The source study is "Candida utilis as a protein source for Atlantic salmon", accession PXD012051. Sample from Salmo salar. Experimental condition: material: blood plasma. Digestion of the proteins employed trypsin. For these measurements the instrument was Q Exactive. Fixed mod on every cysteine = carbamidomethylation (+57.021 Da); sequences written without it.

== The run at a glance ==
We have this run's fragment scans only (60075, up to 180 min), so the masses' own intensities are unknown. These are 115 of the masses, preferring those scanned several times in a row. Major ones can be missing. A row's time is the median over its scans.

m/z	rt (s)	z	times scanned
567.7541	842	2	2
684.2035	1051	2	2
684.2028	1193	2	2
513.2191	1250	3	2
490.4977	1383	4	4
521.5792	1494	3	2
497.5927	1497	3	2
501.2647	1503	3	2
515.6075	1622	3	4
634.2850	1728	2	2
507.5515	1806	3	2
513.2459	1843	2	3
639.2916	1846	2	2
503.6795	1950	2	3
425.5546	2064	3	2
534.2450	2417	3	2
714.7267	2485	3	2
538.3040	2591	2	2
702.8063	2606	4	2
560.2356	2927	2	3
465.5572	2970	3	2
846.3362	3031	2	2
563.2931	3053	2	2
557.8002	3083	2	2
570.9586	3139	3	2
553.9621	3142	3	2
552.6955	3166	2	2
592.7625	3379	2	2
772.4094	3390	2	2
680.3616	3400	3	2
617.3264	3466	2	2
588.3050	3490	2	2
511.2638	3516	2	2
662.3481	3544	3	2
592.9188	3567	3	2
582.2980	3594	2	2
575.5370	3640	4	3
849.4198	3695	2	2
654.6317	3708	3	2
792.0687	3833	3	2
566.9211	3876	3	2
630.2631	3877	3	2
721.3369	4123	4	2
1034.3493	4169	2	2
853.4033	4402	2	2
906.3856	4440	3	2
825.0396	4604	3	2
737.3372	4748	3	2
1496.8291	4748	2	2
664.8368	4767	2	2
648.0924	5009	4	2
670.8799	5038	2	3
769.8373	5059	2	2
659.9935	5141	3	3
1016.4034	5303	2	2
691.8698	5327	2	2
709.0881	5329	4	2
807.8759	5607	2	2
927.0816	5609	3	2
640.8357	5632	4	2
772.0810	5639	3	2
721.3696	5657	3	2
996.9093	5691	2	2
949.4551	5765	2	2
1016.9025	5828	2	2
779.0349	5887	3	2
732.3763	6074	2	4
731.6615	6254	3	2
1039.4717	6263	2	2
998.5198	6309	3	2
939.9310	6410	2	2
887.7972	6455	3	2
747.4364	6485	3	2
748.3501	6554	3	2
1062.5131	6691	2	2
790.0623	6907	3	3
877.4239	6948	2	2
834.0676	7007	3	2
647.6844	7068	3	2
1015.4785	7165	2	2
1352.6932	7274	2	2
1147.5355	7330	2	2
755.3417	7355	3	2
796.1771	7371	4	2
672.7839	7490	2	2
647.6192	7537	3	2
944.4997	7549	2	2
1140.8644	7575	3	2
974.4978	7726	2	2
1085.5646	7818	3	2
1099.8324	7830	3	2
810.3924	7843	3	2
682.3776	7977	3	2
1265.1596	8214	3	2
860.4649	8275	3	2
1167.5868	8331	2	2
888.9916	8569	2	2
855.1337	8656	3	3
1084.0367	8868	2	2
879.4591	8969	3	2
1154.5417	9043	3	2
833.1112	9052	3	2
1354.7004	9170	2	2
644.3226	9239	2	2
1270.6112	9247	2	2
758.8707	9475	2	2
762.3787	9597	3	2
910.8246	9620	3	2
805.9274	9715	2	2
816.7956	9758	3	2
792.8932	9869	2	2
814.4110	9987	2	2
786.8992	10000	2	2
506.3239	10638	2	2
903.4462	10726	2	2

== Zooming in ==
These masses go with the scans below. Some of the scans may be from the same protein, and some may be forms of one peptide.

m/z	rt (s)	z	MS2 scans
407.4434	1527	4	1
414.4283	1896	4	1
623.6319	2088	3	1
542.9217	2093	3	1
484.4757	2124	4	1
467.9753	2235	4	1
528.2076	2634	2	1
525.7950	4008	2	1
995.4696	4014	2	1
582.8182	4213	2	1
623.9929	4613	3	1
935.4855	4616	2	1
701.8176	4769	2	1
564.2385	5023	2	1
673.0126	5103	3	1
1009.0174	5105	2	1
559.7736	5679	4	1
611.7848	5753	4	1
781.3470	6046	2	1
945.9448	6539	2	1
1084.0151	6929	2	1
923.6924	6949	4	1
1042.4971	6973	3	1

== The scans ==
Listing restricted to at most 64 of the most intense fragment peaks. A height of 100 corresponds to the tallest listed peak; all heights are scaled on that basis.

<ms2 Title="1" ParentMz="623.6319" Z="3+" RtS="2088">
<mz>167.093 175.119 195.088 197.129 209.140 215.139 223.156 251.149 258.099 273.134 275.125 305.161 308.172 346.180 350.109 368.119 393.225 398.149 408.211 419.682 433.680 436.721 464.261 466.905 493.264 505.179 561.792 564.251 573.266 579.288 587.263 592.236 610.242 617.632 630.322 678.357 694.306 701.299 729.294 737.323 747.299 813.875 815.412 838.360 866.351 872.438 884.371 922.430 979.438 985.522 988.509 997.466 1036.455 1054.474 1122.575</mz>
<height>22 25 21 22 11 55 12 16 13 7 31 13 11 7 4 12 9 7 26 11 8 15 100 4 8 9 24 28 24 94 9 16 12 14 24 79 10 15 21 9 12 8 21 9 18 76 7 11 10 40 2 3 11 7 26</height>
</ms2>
Top hit: ELDDHHHLGHVDAAFR
Posterior probability: 99%
Peak identities:
* 167.09 = internal GH-CO
* 175.12 = y1+
* 195.09 = internal GH
* 215.14 = a2+
* 223.16 = internal HL-CO
* 251.15 = internal HL
* 275.13 = internal HH
* 305.16 = y2-NH3+
* 308.17 = internal HLG
* 368.12 = internal DDH
* 393.23 = y3+
* 408.21 = y7++
* 433.68 = b7-H2O++
* 436.72 = y8++
* 464.26 = y4+
* 493.26 = y9++
* 505.18 = internal DDHH
* 561.79 = y10++
* 579.29 = y5+
* 587.26 = b10-H2O++
* 592.24 = b5-H2O+
* 610.24 = b5+
* 617.63 = precursor-H2O+++
* 630.32 = y11++
* 678.36 = y6+
* 694.31 = b12-H2O++
* 729.29 = b6-H2O+
* 747.30 = b6+
* 813.88 = y14++
* 815.41 = y7+
* 866.35 = b7-H2O+
* 872.44 = y8+
* 884.37 = b7+
* 979.44 = b8-H2O+
* 985.52 = y9+
* 1036.46 = b9-H2O+
* 1054.47 = b9+
* 1122.58 = y10+

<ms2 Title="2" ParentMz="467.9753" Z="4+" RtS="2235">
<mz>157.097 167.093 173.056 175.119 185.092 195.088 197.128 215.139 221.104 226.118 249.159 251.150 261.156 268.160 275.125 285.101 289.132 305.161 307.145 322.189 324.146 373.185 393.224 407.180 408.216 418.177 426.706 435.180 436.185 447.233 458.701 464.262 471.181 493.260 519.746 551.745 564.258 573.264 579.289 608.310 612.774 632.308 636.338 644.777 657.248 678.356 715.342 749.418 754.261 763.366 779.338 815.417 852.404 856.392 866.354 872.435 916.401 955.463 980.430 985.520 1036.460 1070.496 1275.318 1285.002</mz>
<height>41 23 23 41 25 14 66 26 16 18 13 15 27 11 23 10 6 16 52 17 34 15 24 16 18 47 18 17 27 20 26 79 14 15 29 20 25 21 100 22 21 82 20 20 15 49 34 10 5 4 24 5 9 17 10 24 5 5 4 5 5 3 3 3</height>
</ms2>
Same neutral mass as scan 1, in a different charge state, but 2 min later. Shared peaks include that scan's y4+, y5+, y6+, y7+, y7++, y8+, y9+ and y9++.
Top hit: ELDDHHHLGHVDAAFR
Posterior probability: 99%
Peak identities:
* 175.12 = y1+
* 215.14 = a2+
* 305.16 = y2-NH3+
* 322.19 = y2+
* 393.22 = y3+
* 408.22 = y7++
* 447.23 = y4-NH3+
* 464.26 = y4+
* 493.26 = y9++
* 579.29 = y5+
* 678.36 = y6+
* 815.42 = y7+
* 866.35 = b7-H2O+
* 872.44 = y8+
* 985.52 = y9+
* 1036.46 = b9-H2O+

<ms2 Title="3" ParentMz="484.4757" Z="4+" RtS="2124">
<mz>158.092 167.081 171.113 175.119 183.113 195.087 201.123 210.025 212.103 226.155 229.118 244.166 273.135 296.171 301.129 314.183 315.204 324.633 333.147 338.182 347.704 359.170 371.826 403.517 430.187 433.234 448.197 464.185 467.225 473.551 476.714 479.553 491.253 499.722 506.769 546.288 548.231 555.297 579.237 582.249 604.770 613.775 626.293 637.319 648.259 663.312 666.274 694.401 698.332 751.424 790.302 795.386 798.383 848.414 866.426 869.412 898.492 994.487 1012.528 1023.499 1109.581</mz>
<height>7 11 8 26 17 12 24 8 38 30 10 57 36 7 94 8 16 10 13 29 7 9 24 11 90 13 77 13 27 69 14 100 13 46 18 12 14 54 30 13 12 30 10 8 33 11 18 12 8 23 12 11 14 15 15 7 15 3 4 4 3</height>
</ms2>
Top hit: HYFMSCPNFGHGGKAPK
Posterior probability: 99%
Peak identities:
* 195.09 = internal GH
* 212.10 = internal PN
* 226.16 = y2-H2O+
* 244.17 = y2+
* 273.14 = a2+
* 301.13 = b2+
* 314.18 = internal GGKA
* 315.20 = y3+
* 324.63 = b5-H2O++
* 338.18 = y10+++
* 347.70 = y7++
* 359.17 = internal PNF
* 430.19 = b3-H2O+
* 448.20 = b3+
* 506.77 = y10++
* 555.30 = y11++
* 579.24 = b4+
* 648.26 = b5-H2O+
* 666.27 = b5+
* 694.40 = y7+
* 751.42 = y8+
* 898.49 = y9+
* 1012.53 = y10+
* 1109.58 = y11+

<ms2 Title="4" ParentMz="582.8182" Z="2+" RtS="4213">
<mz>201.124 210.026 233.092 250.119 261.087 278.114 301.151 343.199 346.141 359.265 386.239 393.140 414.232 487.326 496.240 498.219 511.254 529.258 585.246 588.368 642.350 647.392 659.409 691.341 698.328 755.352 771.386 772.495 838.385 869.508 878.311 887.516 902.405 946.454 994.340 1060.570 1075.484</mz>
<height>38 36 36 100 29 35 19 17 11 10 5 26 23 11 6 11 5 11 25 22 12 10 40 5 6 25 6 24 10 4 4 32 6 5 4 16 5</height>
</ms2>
Top hit: NYDIATQLVK
Posterior probability: 99%
Peak identities:
* 250.12 = a2+
* 261.09 = b2-NH3+
* 278.11 = b2+
* 301.15 = internal ATQ
* 343.20 = internal TQL
* 359.27 = y3+
* 393.14 = b3+
* 414.23 = internal IATQ
* 487.33 = y4+
* 588.37 = y5+
* 659.41 = y6+
* 772.50 = y7+
* 869.51 = y8-H2O+
* 887.52 = y8+

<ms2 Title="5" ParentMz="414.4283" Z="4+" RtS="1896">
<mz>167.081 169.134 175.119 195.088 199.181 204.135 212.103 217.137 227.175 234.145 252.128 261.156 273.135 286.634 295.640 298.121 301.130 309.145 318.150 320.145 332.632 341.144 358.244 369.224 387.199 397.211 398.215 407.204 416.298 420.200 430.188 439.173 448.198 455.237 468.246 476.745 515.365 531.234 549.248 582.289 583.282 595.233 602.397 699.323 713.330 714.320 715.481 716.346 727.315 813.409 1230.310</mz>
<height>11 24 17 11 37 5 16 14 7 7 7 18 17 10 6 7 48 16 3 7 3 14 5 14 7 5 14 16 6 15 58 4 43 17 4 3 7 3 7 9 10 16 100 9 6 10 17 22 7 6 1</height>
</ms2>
Top hit: HYFM(ox)SCPNFGHGGK
Posterior probability: 99%
Peak identities:
* 195.09 = internal GH
* 204.14 = y2+
* 212.10 = internal PN
* 261.16 = y3+
* 273.14 = a2+
* 298.12 = b4++
* 301.13 = b2+
* 332.63 = b5-H2O++
* 398.22 = y4+
* 407.20 = y8++
* 420.20 = a3+
* 430.19 = b3-H2O+
* 448.20 = b3+
* 455.24 = y5+
* 531.23 = b4-CH4SO+
* 595.23 = b4+
* 699.32 = y7-NH3+
* 716.35 = y7+
* 813.41 = y8+

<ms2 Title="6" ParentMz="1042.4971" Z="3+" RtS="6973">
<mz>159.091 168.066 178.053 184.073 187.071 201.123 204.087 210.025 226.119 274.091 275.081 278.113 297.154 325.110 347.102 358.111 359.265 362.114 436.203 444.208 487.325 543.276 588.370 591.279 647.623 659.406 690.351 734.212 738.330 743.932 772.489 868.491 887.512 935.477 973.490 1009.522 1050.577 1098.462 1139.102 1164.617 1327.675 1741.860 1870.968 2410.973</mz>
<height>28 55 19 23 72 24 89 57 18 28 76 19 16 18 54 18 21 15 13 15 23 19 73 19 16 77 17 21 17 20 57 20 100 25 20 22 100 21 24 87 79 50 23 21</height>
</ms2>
Relative to scan 4, this peptide measures about 1960.85 Da heavier. Shared peaks include that scan's y3+, y4+, y5+, y6+, y7+ and y8+.
Top hit: GECNSDSVLFFKGEEVYNYDIATQLVK
Posterior probability: 99%
Peak identities:
* 187.07 = b2+
* 275.08 = internal CN
* 278.11 = internal YN
* 347.10 = b3+
* 359.27 = y3+
* 362.11 = internal CNS
* 444.21 = internal KGEE
* 487.33 = y4+
* 588.37 = y5+
* 659.41 = y6+
* 772.49 = y7+
* 887.51 = y8+
* 935.48 = y16++
* 1050.58 = y9+
* 1139.10 = y19++
* 1164.62 = y10+
* 1327.68 = y11+
* 1741.86 = y15+

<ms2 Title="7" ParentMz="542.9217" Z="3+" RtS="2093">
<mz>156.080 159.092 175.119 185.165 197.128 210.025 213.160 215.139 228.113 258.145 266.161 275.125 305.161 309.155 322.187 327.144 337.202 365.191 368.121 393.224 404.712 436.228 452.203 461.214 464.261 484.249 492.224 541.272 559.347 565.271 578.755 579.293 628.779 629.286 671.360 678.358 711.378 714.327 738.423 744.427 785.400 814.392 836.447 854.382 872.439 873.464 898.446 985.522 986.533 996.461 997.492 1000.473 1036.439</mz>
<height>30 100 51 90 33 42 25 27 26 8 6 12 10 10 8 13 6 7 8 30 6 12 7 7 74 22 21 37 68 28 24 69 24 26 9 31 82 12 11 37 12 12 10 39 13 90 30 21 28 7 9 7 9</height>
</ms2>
Against scan 2, the neutral mass is about 242.13 Da lighter. The peaks in common include that scan's y1+, y2+, y3+, y4+, y5+, y6+, y8+ and y9+.
Top hit: DDHHHLGHVDAAFR
Posterior probability: 99%
Peak identities:
* 175.12 = y1+
* 305.16 = y2-NH3+
* 322.19 = y2+
* 368.12 = b3+
* 393.22 = y3+
* 464.26 = y4+
* 579.29 = y5+
* 678.36 = y6+
* 872.44 = y8+
* 985.52 = y9+

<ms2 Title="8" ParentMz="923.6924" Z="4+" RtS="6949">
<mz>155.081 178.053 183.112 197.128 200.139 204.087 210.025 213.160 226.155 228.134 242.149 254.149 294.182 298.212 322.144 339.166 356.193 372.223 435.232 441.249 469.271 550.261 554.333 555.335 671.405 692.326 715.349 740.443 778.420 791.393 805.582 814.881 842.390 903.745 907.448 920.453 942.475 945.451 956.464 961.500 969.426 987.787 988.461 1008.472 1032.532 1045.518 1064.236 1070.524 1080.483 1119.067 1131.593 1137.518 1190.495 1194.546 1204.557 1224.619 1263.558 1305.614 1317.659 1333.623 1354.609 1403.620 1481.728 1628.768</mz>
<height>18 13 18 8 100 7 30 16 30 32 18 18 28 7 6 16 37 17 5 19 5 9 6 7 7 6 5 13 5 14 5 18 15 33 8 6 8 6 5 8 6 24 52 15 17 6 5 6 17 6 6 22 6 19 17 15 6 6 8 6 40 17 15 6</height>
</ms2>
Top hit: NIQLDFPGVPSHLDAAVECPKGECN(deam)SDSVLFFK
Posterior probability: 85%
Peak identities:
* 200.14 = a2+
* 228.13 = b2+
* 242.15 = internal AAV
* 254.15 = internal PGV
* 294.18 = y2+
* 339.17 = b3-NH3+
* 356.19 = b3+
* 435.23 = internal PSHL
* 441.25 = y3+
* 469.27 = b4+
* 550.26 = internal PSHLD
* 554.33 = y4+
* 740.44 = y6+
* 814.88 = y14++
* 942.48 = y8+
* 987.79 = y27+++
* 1137.52 = y20++
* 1354.61 = y24++
* 1403.62 = y12+
* 1628.77 = y14+

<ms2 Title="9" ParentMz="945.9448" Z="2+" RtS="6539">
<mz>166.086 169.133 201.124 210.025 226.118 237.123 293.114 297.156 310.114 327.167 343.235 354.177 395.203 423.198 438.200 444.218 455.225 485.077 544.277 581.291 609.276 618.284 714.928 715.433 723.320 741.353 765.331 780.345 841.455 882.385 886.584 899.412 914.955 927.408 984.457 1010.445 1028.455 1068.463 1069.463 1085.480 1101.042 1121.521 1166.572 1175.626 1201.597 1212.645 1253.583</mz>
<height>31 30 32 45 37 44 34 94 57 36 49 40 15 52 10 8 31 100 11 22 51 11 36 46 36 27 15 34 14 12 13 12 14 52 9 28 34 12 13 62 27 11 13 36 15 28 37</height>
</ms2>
Top hit: GDHLWNGFTGPAQVSSAF
Posterior probability: 99%
Peak identities:
* 166.09 = y1+
* 226.12 = internal GPA
* 237.12 = y2+
* 297.16 = internal PAQ
* 310.11 = b3+
* 327.17 = internal TGPA
* 354.18 = internal GPAQ
* 395.20 = a4+
* 423.20 = b4+
* 609.28 = b5+
* 618.28 = b12-H2O++
* 723.32 = b6+
* 780.35 = b7+
* 899.41 = a8+
* 927.41 = b8+
* 1010.45 = b9-H2O+
* 1028.46 = b9+
* 1085.48 = b10+

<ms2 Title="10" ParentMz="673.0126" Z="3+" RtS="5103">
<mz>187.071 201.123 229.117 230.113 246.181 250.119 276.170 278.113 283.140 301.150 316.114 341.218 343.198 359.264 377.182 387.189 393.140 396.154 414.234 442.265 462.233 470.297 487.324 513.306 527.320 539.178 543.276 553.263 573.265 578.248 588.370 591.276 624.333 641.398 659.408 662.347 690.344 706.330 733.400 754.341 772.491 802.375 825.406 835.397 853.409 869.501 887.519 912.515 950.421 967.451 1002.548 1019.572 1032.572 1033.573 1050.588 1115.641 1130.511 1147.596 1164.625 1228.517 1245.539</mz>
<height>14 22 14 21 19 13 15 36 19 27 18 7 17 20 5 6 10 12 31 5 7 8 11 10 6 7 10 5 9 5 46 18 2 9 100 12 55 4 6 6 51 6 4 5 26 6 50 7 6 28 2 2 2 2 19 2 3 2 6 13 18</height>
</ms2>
Relative to scan 4, this peptide measures about 852.39 Da heavier. The peaks in common include that scan's y3+, y4+, y5+, y6+, y7+ and y8+. Shifted by that mass: that scan's b2+ to 1130.51 (b9+ here), b3+ to 1245.54 (b10+ here).
Top hit: FKGEEVYNYDIATQLVK
Posterior probability: 99%
Peak identities:
* 187.07 = internal GE
* 201.12 = internal EV-CO
* 229.12 = internal EV
* 230.11 = internal TQ
* 246.18 = y2+
* 250.12 = internal YN-CO
* 276.17 = b2+
* 278.11 = internal YN
* 283.14 = internal ATQ-H2O
* 301.15 = internal ATQ
* 316.11 = internal GEE
* 341.22 = internal QLV
* 343.20 = internal TQL
* 359.26 = y3+
* 377.18 = internal VYN
* 393.14 = internal NYD
* 414.23 = internal IATQ
* 442.27 = internal TQLV
* 462.23 = b4+
* 470.30 = y4-NH3+
* 487.32 = y4+
* 573.27 = b5-H2O+
* 588.37 = y5+
* 591.28 = b5+
* 641.40 = y6-H2O+
* 659.41 = y6+
* 662.35 = a6+
* 690.34 = b6+
* 706.33 = b12-H2O++
* 772.49 = y7+
* 835.40 = b7-H2O+
* 853.41 = b7+
* 869.50 = y8-H2O+
* 887.52 = y8+
* 950.42 = b8-NH3+
* 967.45 = b8+
* 1032.57 = y9-H2O+
* 1033.57 = y9-H2O+ isotope
* 1050.59 = y9+
* 1130.51 = b9+
* 1147.60 = y10-NH3+
* 1164.63 = y10+
* 1228.52 = b10-NH3+
* 1245.54 = b10+

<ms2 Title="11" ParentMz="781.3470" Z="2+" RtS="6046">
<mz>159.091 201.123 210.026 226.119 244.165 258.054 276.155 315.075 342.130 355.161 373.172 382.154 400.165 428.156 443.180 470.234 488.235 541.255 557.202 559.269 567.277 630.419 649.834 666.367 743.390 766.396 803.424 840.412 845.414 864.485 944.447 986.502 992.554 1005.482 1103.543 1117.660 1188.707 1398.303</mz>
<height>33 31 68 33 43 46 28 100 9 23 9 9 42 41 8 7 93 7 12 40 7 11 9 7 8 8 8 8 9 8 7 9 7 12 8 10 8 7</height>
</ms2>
Top hit: CD(-h2o)GIEFDAIAPDEK
Posterior probability: 90%
Peak identities:
* 258.05 = b2+
* 276.16 = y2+
* 315.08 = b3+
* 342.13 = internal PDE
* 373.17 = y3-H2O+
* 400.17 = a4+
* 428.16 = b4+
* 488.24 = y4+
* 541.26 = y5-H2O+
* 557.20 = b5+
* 559.27 = y5+
* 743.39 = y7+
* 840.41 = y8-H2O+
* 1005.48 = y9+

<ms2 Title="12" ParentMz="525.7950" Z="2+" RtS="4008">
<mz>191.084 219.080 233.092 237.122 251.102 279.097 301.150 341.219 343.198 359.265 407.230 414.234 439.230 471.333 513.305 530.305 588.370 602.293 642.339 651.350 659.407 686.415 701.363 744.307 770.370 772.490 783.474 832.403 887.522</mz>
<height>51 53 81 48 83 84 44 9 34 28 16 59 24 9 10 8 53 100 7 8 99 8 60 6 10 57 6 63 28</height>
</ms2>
Against scan 4, this peptide measures about 114.05 Da lighter. The peaks in common include scan 4's y3+, y5+, y6+, y7+ and y8+. Shifted by that mass: scan 4's b3+ to 279.10 (b2+ here).
Top hit: YDIATQLVK
Posterior probability: 99%
Peak identities:
* 251.10 = a2+
* 279.10 = b2+
* 301.15 = internal ATQ
* 341.22 = internal QLV
* 343.20 = internal TQL
* 359.27 = y3+
* 414.23 = internal IATQ
* 588.37 = y5+
* 659.41 = y6+
* 772.49 = y7+
* 887.52 = y8+

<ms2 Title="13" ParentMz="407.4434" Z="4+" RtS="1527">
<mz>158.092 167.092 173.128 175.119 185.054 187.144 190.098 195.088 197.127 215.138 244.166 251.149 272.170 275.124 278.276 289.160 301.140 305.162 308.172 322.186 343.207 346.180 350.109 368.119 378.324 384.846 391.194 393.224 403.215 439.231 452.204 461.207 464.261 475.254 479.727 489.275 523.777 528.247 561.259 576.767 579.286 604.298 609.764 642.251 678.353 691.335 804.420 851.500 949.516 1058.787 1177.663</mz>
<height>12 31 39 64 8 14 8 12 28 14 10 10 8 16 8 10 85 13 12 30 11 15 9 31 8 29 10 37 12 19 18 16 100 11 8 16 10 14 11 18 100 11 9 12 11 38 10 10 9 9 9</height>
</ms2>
The same neutral mass as scan 7, in a different charge state, but 9 min earlier. Recurring here: that scan's b3+, y1+, y2+, y3+, y4+, y5+ and y6+.
Top hit: DDHHHLGHVDAAFR
Posterior probability: 99%
Peak identities:
* 158.09 = y1-NH3+
* 175.12 = y1+
* 305.16 = y2-NH3+
* 308.17 = internal HLG
* 322.19 = y2+
* 350.11 = b3-H2O+
* 368.12 = b3+
* 393.22 = y3+
* 464.26 = y4+
* 579.29 = y5+
* 678.35 = y6+

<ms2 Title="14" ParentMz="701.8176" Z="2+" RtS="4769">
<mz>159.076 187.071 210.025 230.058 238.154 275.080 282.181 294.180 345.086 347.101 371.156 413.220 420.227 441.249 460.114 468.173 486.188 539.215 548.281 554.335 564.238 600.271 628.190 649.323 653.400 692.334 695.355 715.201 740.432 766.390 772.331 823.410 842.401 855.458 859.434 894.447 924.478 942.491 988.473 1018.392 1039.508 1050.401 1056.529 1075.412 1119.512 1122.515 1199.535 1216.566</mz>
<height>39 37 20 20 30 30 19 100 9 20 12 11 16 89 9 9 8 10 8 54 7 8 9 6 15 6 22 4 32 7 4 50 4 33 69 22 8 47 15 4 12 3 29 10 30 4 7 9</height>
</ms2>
Compared with scan 8, the neutral mass is about 2289.12 Da lighter. The peaks in common include scan 8's y2+, y3+, y4+, y6+ and y8+.
Top hit: GECNSDSVLFFK
Posterior probability: 99%
Peak identities:
* 159.08 = a2+
* 187.07 = b2+
* 275.08 = internal CN
* 294.18 = y2+
* 347.10 = b3+
* 441.25 = y3+
* 554.34 = y4+
* 600.27 = y10-NH3++
* 653.40 = y5+
* 740.43 = y6+
* 855.46 = y7+
* 924.48 = y8-H2O+
* 942.49 = y8+
* 1039.51 = y9-NH3+
* 1056.53 = y9+
* 1199.54 = y10-NH3+
* 1216.57 = y10+

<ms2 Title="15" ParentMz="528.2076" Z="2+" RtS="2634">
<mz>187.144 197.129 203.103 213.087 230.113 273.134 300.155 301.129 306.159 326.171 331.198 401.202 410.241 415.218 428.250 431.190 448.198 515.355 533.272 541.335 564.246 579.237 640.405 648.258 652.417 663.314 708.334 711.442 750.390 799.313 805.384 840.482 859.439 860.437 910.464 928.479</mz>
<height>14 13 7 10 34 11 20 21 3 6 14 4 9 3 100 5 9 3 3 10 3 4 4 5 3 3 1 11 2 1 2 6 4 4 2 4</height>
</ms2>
Relative to scan 3, the neutral mass is about 879.47 Da lighter. The peaks in common include that scan's b2+, b3+ and b4+. Shifted by that mass: scan 3's y11+ to 230.11 (y2+ here).
Top hit: HYFMSCPN
Posterior probability: 95%
Peak identities:
* 213.09 = y2-NH3+
* 230.11 = y2+
* 273.13 = a2+
* 301.13 = b2+
* 448.20 = b3+
* 579.24 = b4+
* 648.26 = b5-H2O+

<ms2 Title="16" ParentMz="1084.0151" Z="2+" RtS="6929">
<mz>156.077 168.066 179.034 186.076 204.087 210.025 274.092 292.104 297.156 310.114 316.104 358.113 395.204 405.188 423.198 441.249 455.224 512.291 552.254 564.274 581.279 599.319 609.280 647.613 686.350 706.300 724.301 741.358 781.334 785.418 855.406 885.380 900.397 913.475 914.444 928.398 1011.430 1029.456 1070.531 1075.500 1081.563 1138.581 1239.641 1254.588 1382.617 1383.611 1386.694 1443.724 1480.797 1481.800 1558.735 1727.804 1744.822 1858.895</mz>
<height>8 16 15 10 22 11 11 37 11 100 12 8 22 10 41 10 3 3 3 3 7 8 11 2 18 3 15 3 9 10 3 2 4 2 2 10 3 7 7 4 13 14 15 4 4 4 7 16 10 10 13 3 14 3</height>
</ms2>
Compared with scan 9, the neutral mass is about 276.14 Da heavier. The peaks in common include that scan's b3+, b4+ and b5+.
Top hit: GDHLWN(deam)GFTGPAQVSSAFFK
Posterior probability: 99%
Peak identities:
* 292.10 = b3-H2O+
* 297.16 = internal PAQ
* 310.11 = b3+
* 395.20 = a4+
* 405.19 = b4-H2O+
* 423.20 = b4+
* 441.25 = y3+
* 512.29 = y4+
* 552.25 = internal DHLW
* 581.28 = a5+
* 599.32 = y5+
* 609.28 = b5+
* 686.35 = y6+
* 706.30 = b6-H2O+
* 724.30 = b6+
* 741.36 = b14++
* 781.33 = b7+
* 785.42 = y7+
* 900.40 = a8+
* 913.48 = y8+
* 928.40 = b8+
* 1011.43 = b9-H2O+
* 1029.46 = b9+
* 1075.50 = precursor-NH3++
* 1081.56 = y10+
* 1138.58 = y11+
* 1239.64 = y12+
* 1382.62 = b13+
* 1383.61 = b13+ isotope
* 1386.69 = y13+
* 1443.72 = y14+
* 1558.74 = y15+
* 1727.80 = y16-NH3+
* 1744.82 = y16+

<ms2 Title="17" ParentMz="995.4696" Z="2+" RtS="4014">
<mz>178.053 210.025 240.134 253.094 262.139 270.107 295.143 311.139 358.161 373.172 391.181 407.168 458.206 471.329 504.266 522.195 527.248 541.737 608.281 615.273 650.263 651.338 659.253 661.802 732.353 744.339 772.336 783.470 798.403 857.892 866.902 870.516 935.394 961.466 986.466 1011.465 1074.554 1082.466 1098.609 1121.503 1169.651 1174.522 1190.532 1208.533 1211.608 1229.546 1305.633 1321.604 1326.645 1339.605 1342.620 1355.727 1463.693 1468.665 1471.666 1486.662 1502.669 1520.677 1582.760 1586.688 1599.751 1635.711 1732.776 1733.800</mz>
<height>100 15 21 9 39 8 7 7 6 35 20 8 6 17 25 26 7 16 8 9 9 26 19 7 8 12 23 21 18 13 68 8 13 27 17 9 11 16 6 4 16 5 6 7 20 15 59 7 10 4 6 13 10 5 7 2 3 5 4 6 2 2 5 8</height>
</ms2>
Top hit: EKPGDHDHIYFFLEDK
Posterior probability: 99%
Peak identities:
* 240.13 = b2-H2O+
* 253.09 = internal DH
* 262.14 = y2+
* 270.11 = internal PGD
* 295.14 = internal FF
* 311.14 = internal YF
* 358.16 = internal LED
* 373.17 = y3-H2O+
* 391.18 = y3+
* 407.17 = internal PGDH
* 458.21 = internal YFF
* 504.27 = y4+
* 522.20 = internal PGDHD
* 527.25 = b5+
* 651.34 = y5+
* 659.25 = internal PGDHDH
* 661.80 = b11-NH3++
* 732.35 = y11++
* 798.40 = y6+
* 857.89 = y14-H2O++
* 866.90 = y14++
* 961.47 = y7+
* 986.47 = precursor-H2O++
* 1011.47 = b9-H2O+
* 1074.55 = y8+
* 1174.52 = b10-H2O+
* 1211.61 = y9+
* 1321.60 = b11-H2O+
* 1326.65 = y10+
* 1339.61 = b11+
* 1463.69 = y11+
* 1468.67 = b12-H2O+
* 1486.66 = b12+
* 1599.75 = b13+
* 1732.78 = y14+
Probable second peptide in the scan: TYFSHWADLSPGSAPVKK, charge 2, m/z 996.00; its peaks: y4+ 471.33, y8+ 783.47, y11+ 1098.61, b9+ 1121.50, y12+ 1169.65, b10+ 1208.53, y13+ 1355.73, b14+ 1520.68

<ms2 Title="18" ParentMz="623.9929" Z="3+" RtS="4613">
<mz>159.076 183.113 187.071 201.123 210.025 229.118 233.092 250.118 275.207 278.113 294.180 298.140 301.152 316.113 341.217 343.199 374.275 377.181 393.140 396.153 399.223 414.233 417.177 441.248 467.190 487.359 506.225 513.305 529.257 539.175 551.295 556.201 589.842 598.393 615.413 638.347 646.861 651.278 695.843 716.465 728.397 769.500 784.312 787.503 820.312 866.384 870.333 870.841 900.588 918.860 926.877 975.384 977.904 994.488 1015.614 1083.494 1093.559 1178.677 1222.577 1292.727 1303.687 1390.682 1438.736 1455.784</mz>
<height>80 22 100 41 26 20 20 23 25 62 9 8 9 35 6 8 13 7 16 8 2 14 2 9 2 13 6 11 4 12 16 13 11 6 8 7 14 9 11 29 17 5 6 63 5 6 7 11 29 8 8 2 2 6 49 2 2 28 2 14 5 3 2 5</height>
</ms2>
Top hit: GEEVYNYDIATQLVKK
Posterior probability: 99%
Peak identities:
* 159.08 = a2+
* 187.07 = b2+
* 201.12 = internal EV-CO
* 229.12 = internal EV
* 250.12 = internal YN-CO
* 275.21 = y2+
* 278.11 = internal YN
* 301.15 = internal ATQ
* 316.11 = b3+
* 341.22 = internal QLV
* 343.20 = internal TQL
* 374.28 = y3+
* 377.18 = internal VYN
* 393.14 = internal NYD
* 414.23 = internal IATQ
* 487.36 = y4+
* 506.23 = internal EVYN
* 556.20 = internal YNYD
* 589.84 = y10++
* 598.39 = y5-NH3+
* 615.41 = y5+
* 638.35 = y11-NH3++
* 646.86 = y11++
* 716.47 = y6+
* 728.40 = y12++
* 787.50 = y7+
* 900.59 = y8+
* 1015.61 = y9+
* 1178.68 = y10+
* 1292.73 = y11+
* 1455.78 = y12+

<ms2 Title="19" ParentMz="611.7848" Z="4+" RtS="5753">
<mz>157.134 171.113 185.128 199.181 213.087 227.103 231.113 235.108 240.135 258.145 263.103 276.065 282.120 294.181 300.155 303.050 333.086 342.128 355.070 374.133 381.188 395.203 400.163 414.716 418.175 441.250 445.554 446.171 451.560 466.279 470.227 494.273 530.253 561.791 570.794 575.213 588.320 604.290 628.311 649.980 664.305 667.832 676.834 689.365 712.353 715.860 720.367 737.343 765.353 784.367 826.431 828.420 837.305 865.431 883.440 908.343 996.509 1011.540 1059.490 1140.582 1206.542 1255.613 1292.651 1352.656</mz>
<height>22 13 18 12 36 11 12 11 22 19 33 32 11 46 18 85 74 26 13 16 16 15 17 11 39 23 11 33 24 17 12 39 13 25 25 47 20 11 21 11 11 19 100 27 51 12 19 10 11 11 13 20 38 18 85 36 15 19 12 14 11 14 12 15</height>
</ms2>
Top hit: CDGIEFDAIAPDEKGHTFFFK
Posterior probability: 99%
Peak identities:
* 157.13 = internal AI-CO
* 171.11 = internal GI
* 185.13 = internal AI
* 213.09 = internal PD
* 235.11 = internal FD-CO
* 240.14 = internal EK-H2O
* 258.15 = internal EK
* 263.10 = internal FD
* 276.07 = b2+
* 294.18 = y2+
* 300.16 = internal GIE
* 333.09 = b3+
* 342.13 = internal PDE
* 418.18 = a4+
* 441.25 = y3+
* 446.17 = b4+
* 451.56 = y11+++
* 470.23 = internal PDEK
* 561.79 = y9-H2O++
* 570.79 = y9++
* 575.21 = b5+
* 588.32 = y4+
* 628.31 = y10++
* 664.31 = internal PDEKGH
* 667.83 = y11-H2O++
* 676.83 = y11++
* 689.37 = y5+
* 712.35 = y12++
* 826.43 = y6+
* 837.31 = b7+
* 865.43 = y7-H2O+
* 883.44 = y7+
* 908.34 = b8+
* 1011.54 = y8+
* 1140.58 = y9+
* 1255.61 = y10+
* 1352.66 = y11+
Probable second peptide in the scan: VGSHIPEYLLSGLEMHTSLYHESGLSAK, charge 5, m/z 611.91; its peaks: b4+ 381.19, b5+ 494.27, b7+ 720.37, y8+ 828.42, b9+ 996.51, y12+ 1292.65

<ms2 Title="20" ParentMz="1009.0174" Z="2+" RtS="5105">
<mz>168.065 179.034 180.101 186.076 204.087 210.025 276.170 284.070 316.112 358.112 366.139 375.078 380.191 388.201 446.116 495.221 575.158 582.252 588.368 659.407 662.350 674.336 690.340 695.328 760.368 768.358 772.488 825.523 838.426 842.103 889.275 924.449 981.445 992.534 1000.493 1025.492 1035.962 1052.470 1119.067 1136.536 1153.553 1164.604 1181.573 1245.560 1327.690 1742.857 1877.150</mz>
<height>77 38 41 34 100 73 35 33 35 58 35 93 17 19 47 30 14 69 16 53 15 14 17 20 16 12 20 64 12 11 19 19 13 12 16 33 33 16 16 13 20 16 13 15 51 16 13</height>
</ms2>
Same neutral mass as scan 10, in a different charge state and at about the same time. Shared peaks include scan 10's b2+, b6+, b10+, y5+, y6+, y7+ and y10+.
Top hit: FKGEEVYNYDIATQLVK
Posterior probability: 90%
Peak identities:
* 276.17 = b2+
* 588.37 = y5+
* 659.41 = y6+
* 662.35 = a6+
* 690.34 = b6+
* 772.49 = y7+
* 1000.49 = precursor-NH3++
* 1164.60 = y10+
* 1245.56 = b10+
* 1327.69 = y11+

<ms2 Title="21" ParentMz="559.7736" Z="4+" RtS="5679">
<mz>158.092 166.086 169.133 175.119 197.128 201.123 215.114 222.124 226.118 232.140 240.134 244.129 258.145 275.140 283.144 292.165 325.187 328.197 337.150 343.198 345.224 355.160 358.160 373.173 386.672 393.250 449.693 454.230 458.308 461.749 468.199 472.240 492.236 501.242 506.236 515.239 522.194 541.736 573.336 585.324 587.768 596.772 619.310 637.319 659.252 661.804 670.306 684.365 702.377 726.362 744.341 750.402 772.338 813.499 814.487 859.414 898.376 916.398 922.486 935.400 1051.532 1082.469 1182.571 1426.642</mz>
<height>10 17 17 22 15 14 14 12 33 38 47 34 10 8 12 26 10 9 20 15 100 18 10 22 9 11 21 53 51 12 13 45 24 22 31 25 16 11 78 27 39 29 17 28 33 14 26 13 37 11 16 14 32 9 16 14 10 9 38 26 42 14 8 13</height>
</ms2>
Top hit: EKPGDHDHIYFFLEDKVF
Posterior probability: 99%
Peak identities:
* 166.09 = y1+
* 197.13 = y3++
* 240.13 = b2-H2O+
* 258.15 = b2+
* 343.20 = internal DKV
* 355.16 = internal EDK-H2O
* 358.16 = internal LED
* 373.17 = internal EDK
* 393.25 = y3+
* 449.69 = b8-H2O++
* 472.24 = internal EDKV
* 506.24 = b9-H2O++
* 515.24 = b9++
* 522.19 = internal PGDHD
* 587.77 = b10-H2O++
* 596.77 = b10++
* 619.31 = y5-H2O+
* 637.32 = y5+
* 659.25 = internal PGDHDH
* 670.31 = b11++
* 750.40 = y6+
* 898.38 = b8-H2O+
* 916.40 = b8+

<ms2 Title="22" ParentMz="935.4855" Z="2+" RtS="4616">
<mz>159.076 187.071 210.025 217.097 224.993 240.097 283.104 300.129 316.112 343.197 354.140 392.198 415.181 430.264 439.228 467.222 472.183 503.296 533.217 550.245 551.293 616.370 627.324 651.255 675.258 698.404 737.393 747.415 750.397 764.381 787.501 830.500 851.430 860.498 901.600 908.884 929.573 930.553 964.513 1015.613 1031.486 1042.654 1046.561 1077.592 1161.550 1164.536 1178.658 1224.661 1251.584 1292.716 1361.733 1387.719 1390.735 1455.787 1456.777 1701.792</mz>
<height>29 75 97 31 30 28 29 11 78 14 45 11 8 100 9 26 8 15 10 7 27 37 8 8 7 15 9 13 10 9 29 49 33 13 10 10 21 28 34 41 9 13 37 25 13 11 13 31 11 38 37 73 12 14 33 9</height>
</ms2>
The same neutral mass as scan 18, in a different charge state and at about the same time. The peaks in common include that scan's b2+, b3+, y7+, y9+, y11+ and y12+.
Top hit: GEEVYNYDIATQLVKK
Posterior probability: 90%
Peak identities:
* 159.08 = a2+
* 187.07 = b2+
* 316.11 = b3+
* 343.20 = internal TQL
* 415.18 = b4+
* 675.26 = b6-NH3+
* 787.50 = y7+
* 1015.61 = y9+
* 1292.72 = y11+
* 1455.79 = y12+

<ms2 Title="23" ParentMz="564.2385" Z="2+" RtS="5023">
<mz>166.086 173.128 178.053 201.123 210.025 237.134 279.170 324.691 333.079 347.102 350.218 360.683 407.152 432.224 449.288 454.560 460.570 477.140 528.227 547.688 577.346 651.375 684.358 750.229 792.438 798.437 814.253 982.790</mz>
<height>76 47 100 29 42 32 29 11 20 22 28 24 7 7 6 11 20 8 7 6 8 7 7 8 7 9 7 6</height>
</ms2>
Against scan 14, this peptide measures about 275.16 Da lighter. The peaks in common include that scan's b3+. Shifted by that mass: that scan's y3+ to 166.09 (y1+ here), y4+ to 279.17 (y2+ here).
Top hit: GECNSDSVLF
Posterior probability: 85%
Peak identities:
* 166.09 = y1+
* 279.17 = y2+
* 347.10 = b3+
* 477.14 = internal CNSD
* 750.23 = b7+

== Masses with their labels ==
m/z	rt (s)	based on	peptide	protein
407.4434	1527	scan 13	DDHHHLGHVDAAFR	hpxb
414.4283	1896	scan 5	HYFM(ox)SCPNFGHGGK	hpxb
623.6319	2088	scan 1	ELDDHHHLGHVDAAFR	hpxb
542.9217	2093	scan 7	DDHHHLGHVDAAFR	hpxb
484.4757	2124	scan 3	HYFMSCPNFGHGGKAPK	hpxb
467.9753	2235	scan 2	ELDDHHHLGHVDAAFR	hpxb
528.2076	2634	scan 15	HYFMSCPN	hpxb
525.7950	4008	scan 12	YDIATQLVK	hpxb
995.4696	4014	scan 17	EKPGDHDHIYFFLEDK	hpxb
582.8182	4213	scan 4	NYDIATQLVK	hpxb
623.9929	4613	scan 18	GEEVYNYDIATQLVKK	hpxb
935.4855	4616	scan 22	GEEVYNYDIATQLVKK	hpxb
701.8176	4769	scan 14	GECNSDSVLFFK	hpxb
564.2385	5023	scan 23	GECNSDSVLF	hpxb
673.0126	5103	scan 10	FKGEEVYNYDIATQLVK	hpxb
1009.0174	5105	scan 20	FKGEEVYNYDIATQLVK	hpxb
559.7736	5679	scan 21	EKPGDHDHIYFFLEDKVF	hpxb
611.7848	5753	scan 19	CDGIEFDAIAPDEKGHTFFFK	hpxb
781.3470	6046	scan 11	CD(-h2o)GIEFDAIAPDEK	hpxb
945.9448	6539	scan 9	GDHLWNGFTGPAQVSSAF	hpxb
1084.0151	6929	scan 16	GDHLWN(deam)GFTGPAQVSSAFFK	hpxb
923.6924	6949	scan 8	NIQLDFPGVPSHLDAAVECPKGECN(deam)SDSVLFFK	hpxb
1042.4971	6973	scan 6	GECNSDSVLFFKGEEVYNYDIATQLVK	hpxb

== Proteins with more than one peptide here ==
- Scans 1, 2, 3, 4, 5, 6, 7, 8, 9, 10, 11, 12, 13, 14, 15, 16, 17, 18, 19, 20, 21, 22 and 23: 19 peptides of Hemopexin (hpxb, A0A1S3MVQ2). These scans cover residues 48-104, 109-126, 140-188 and 235-251 of its 440 residues.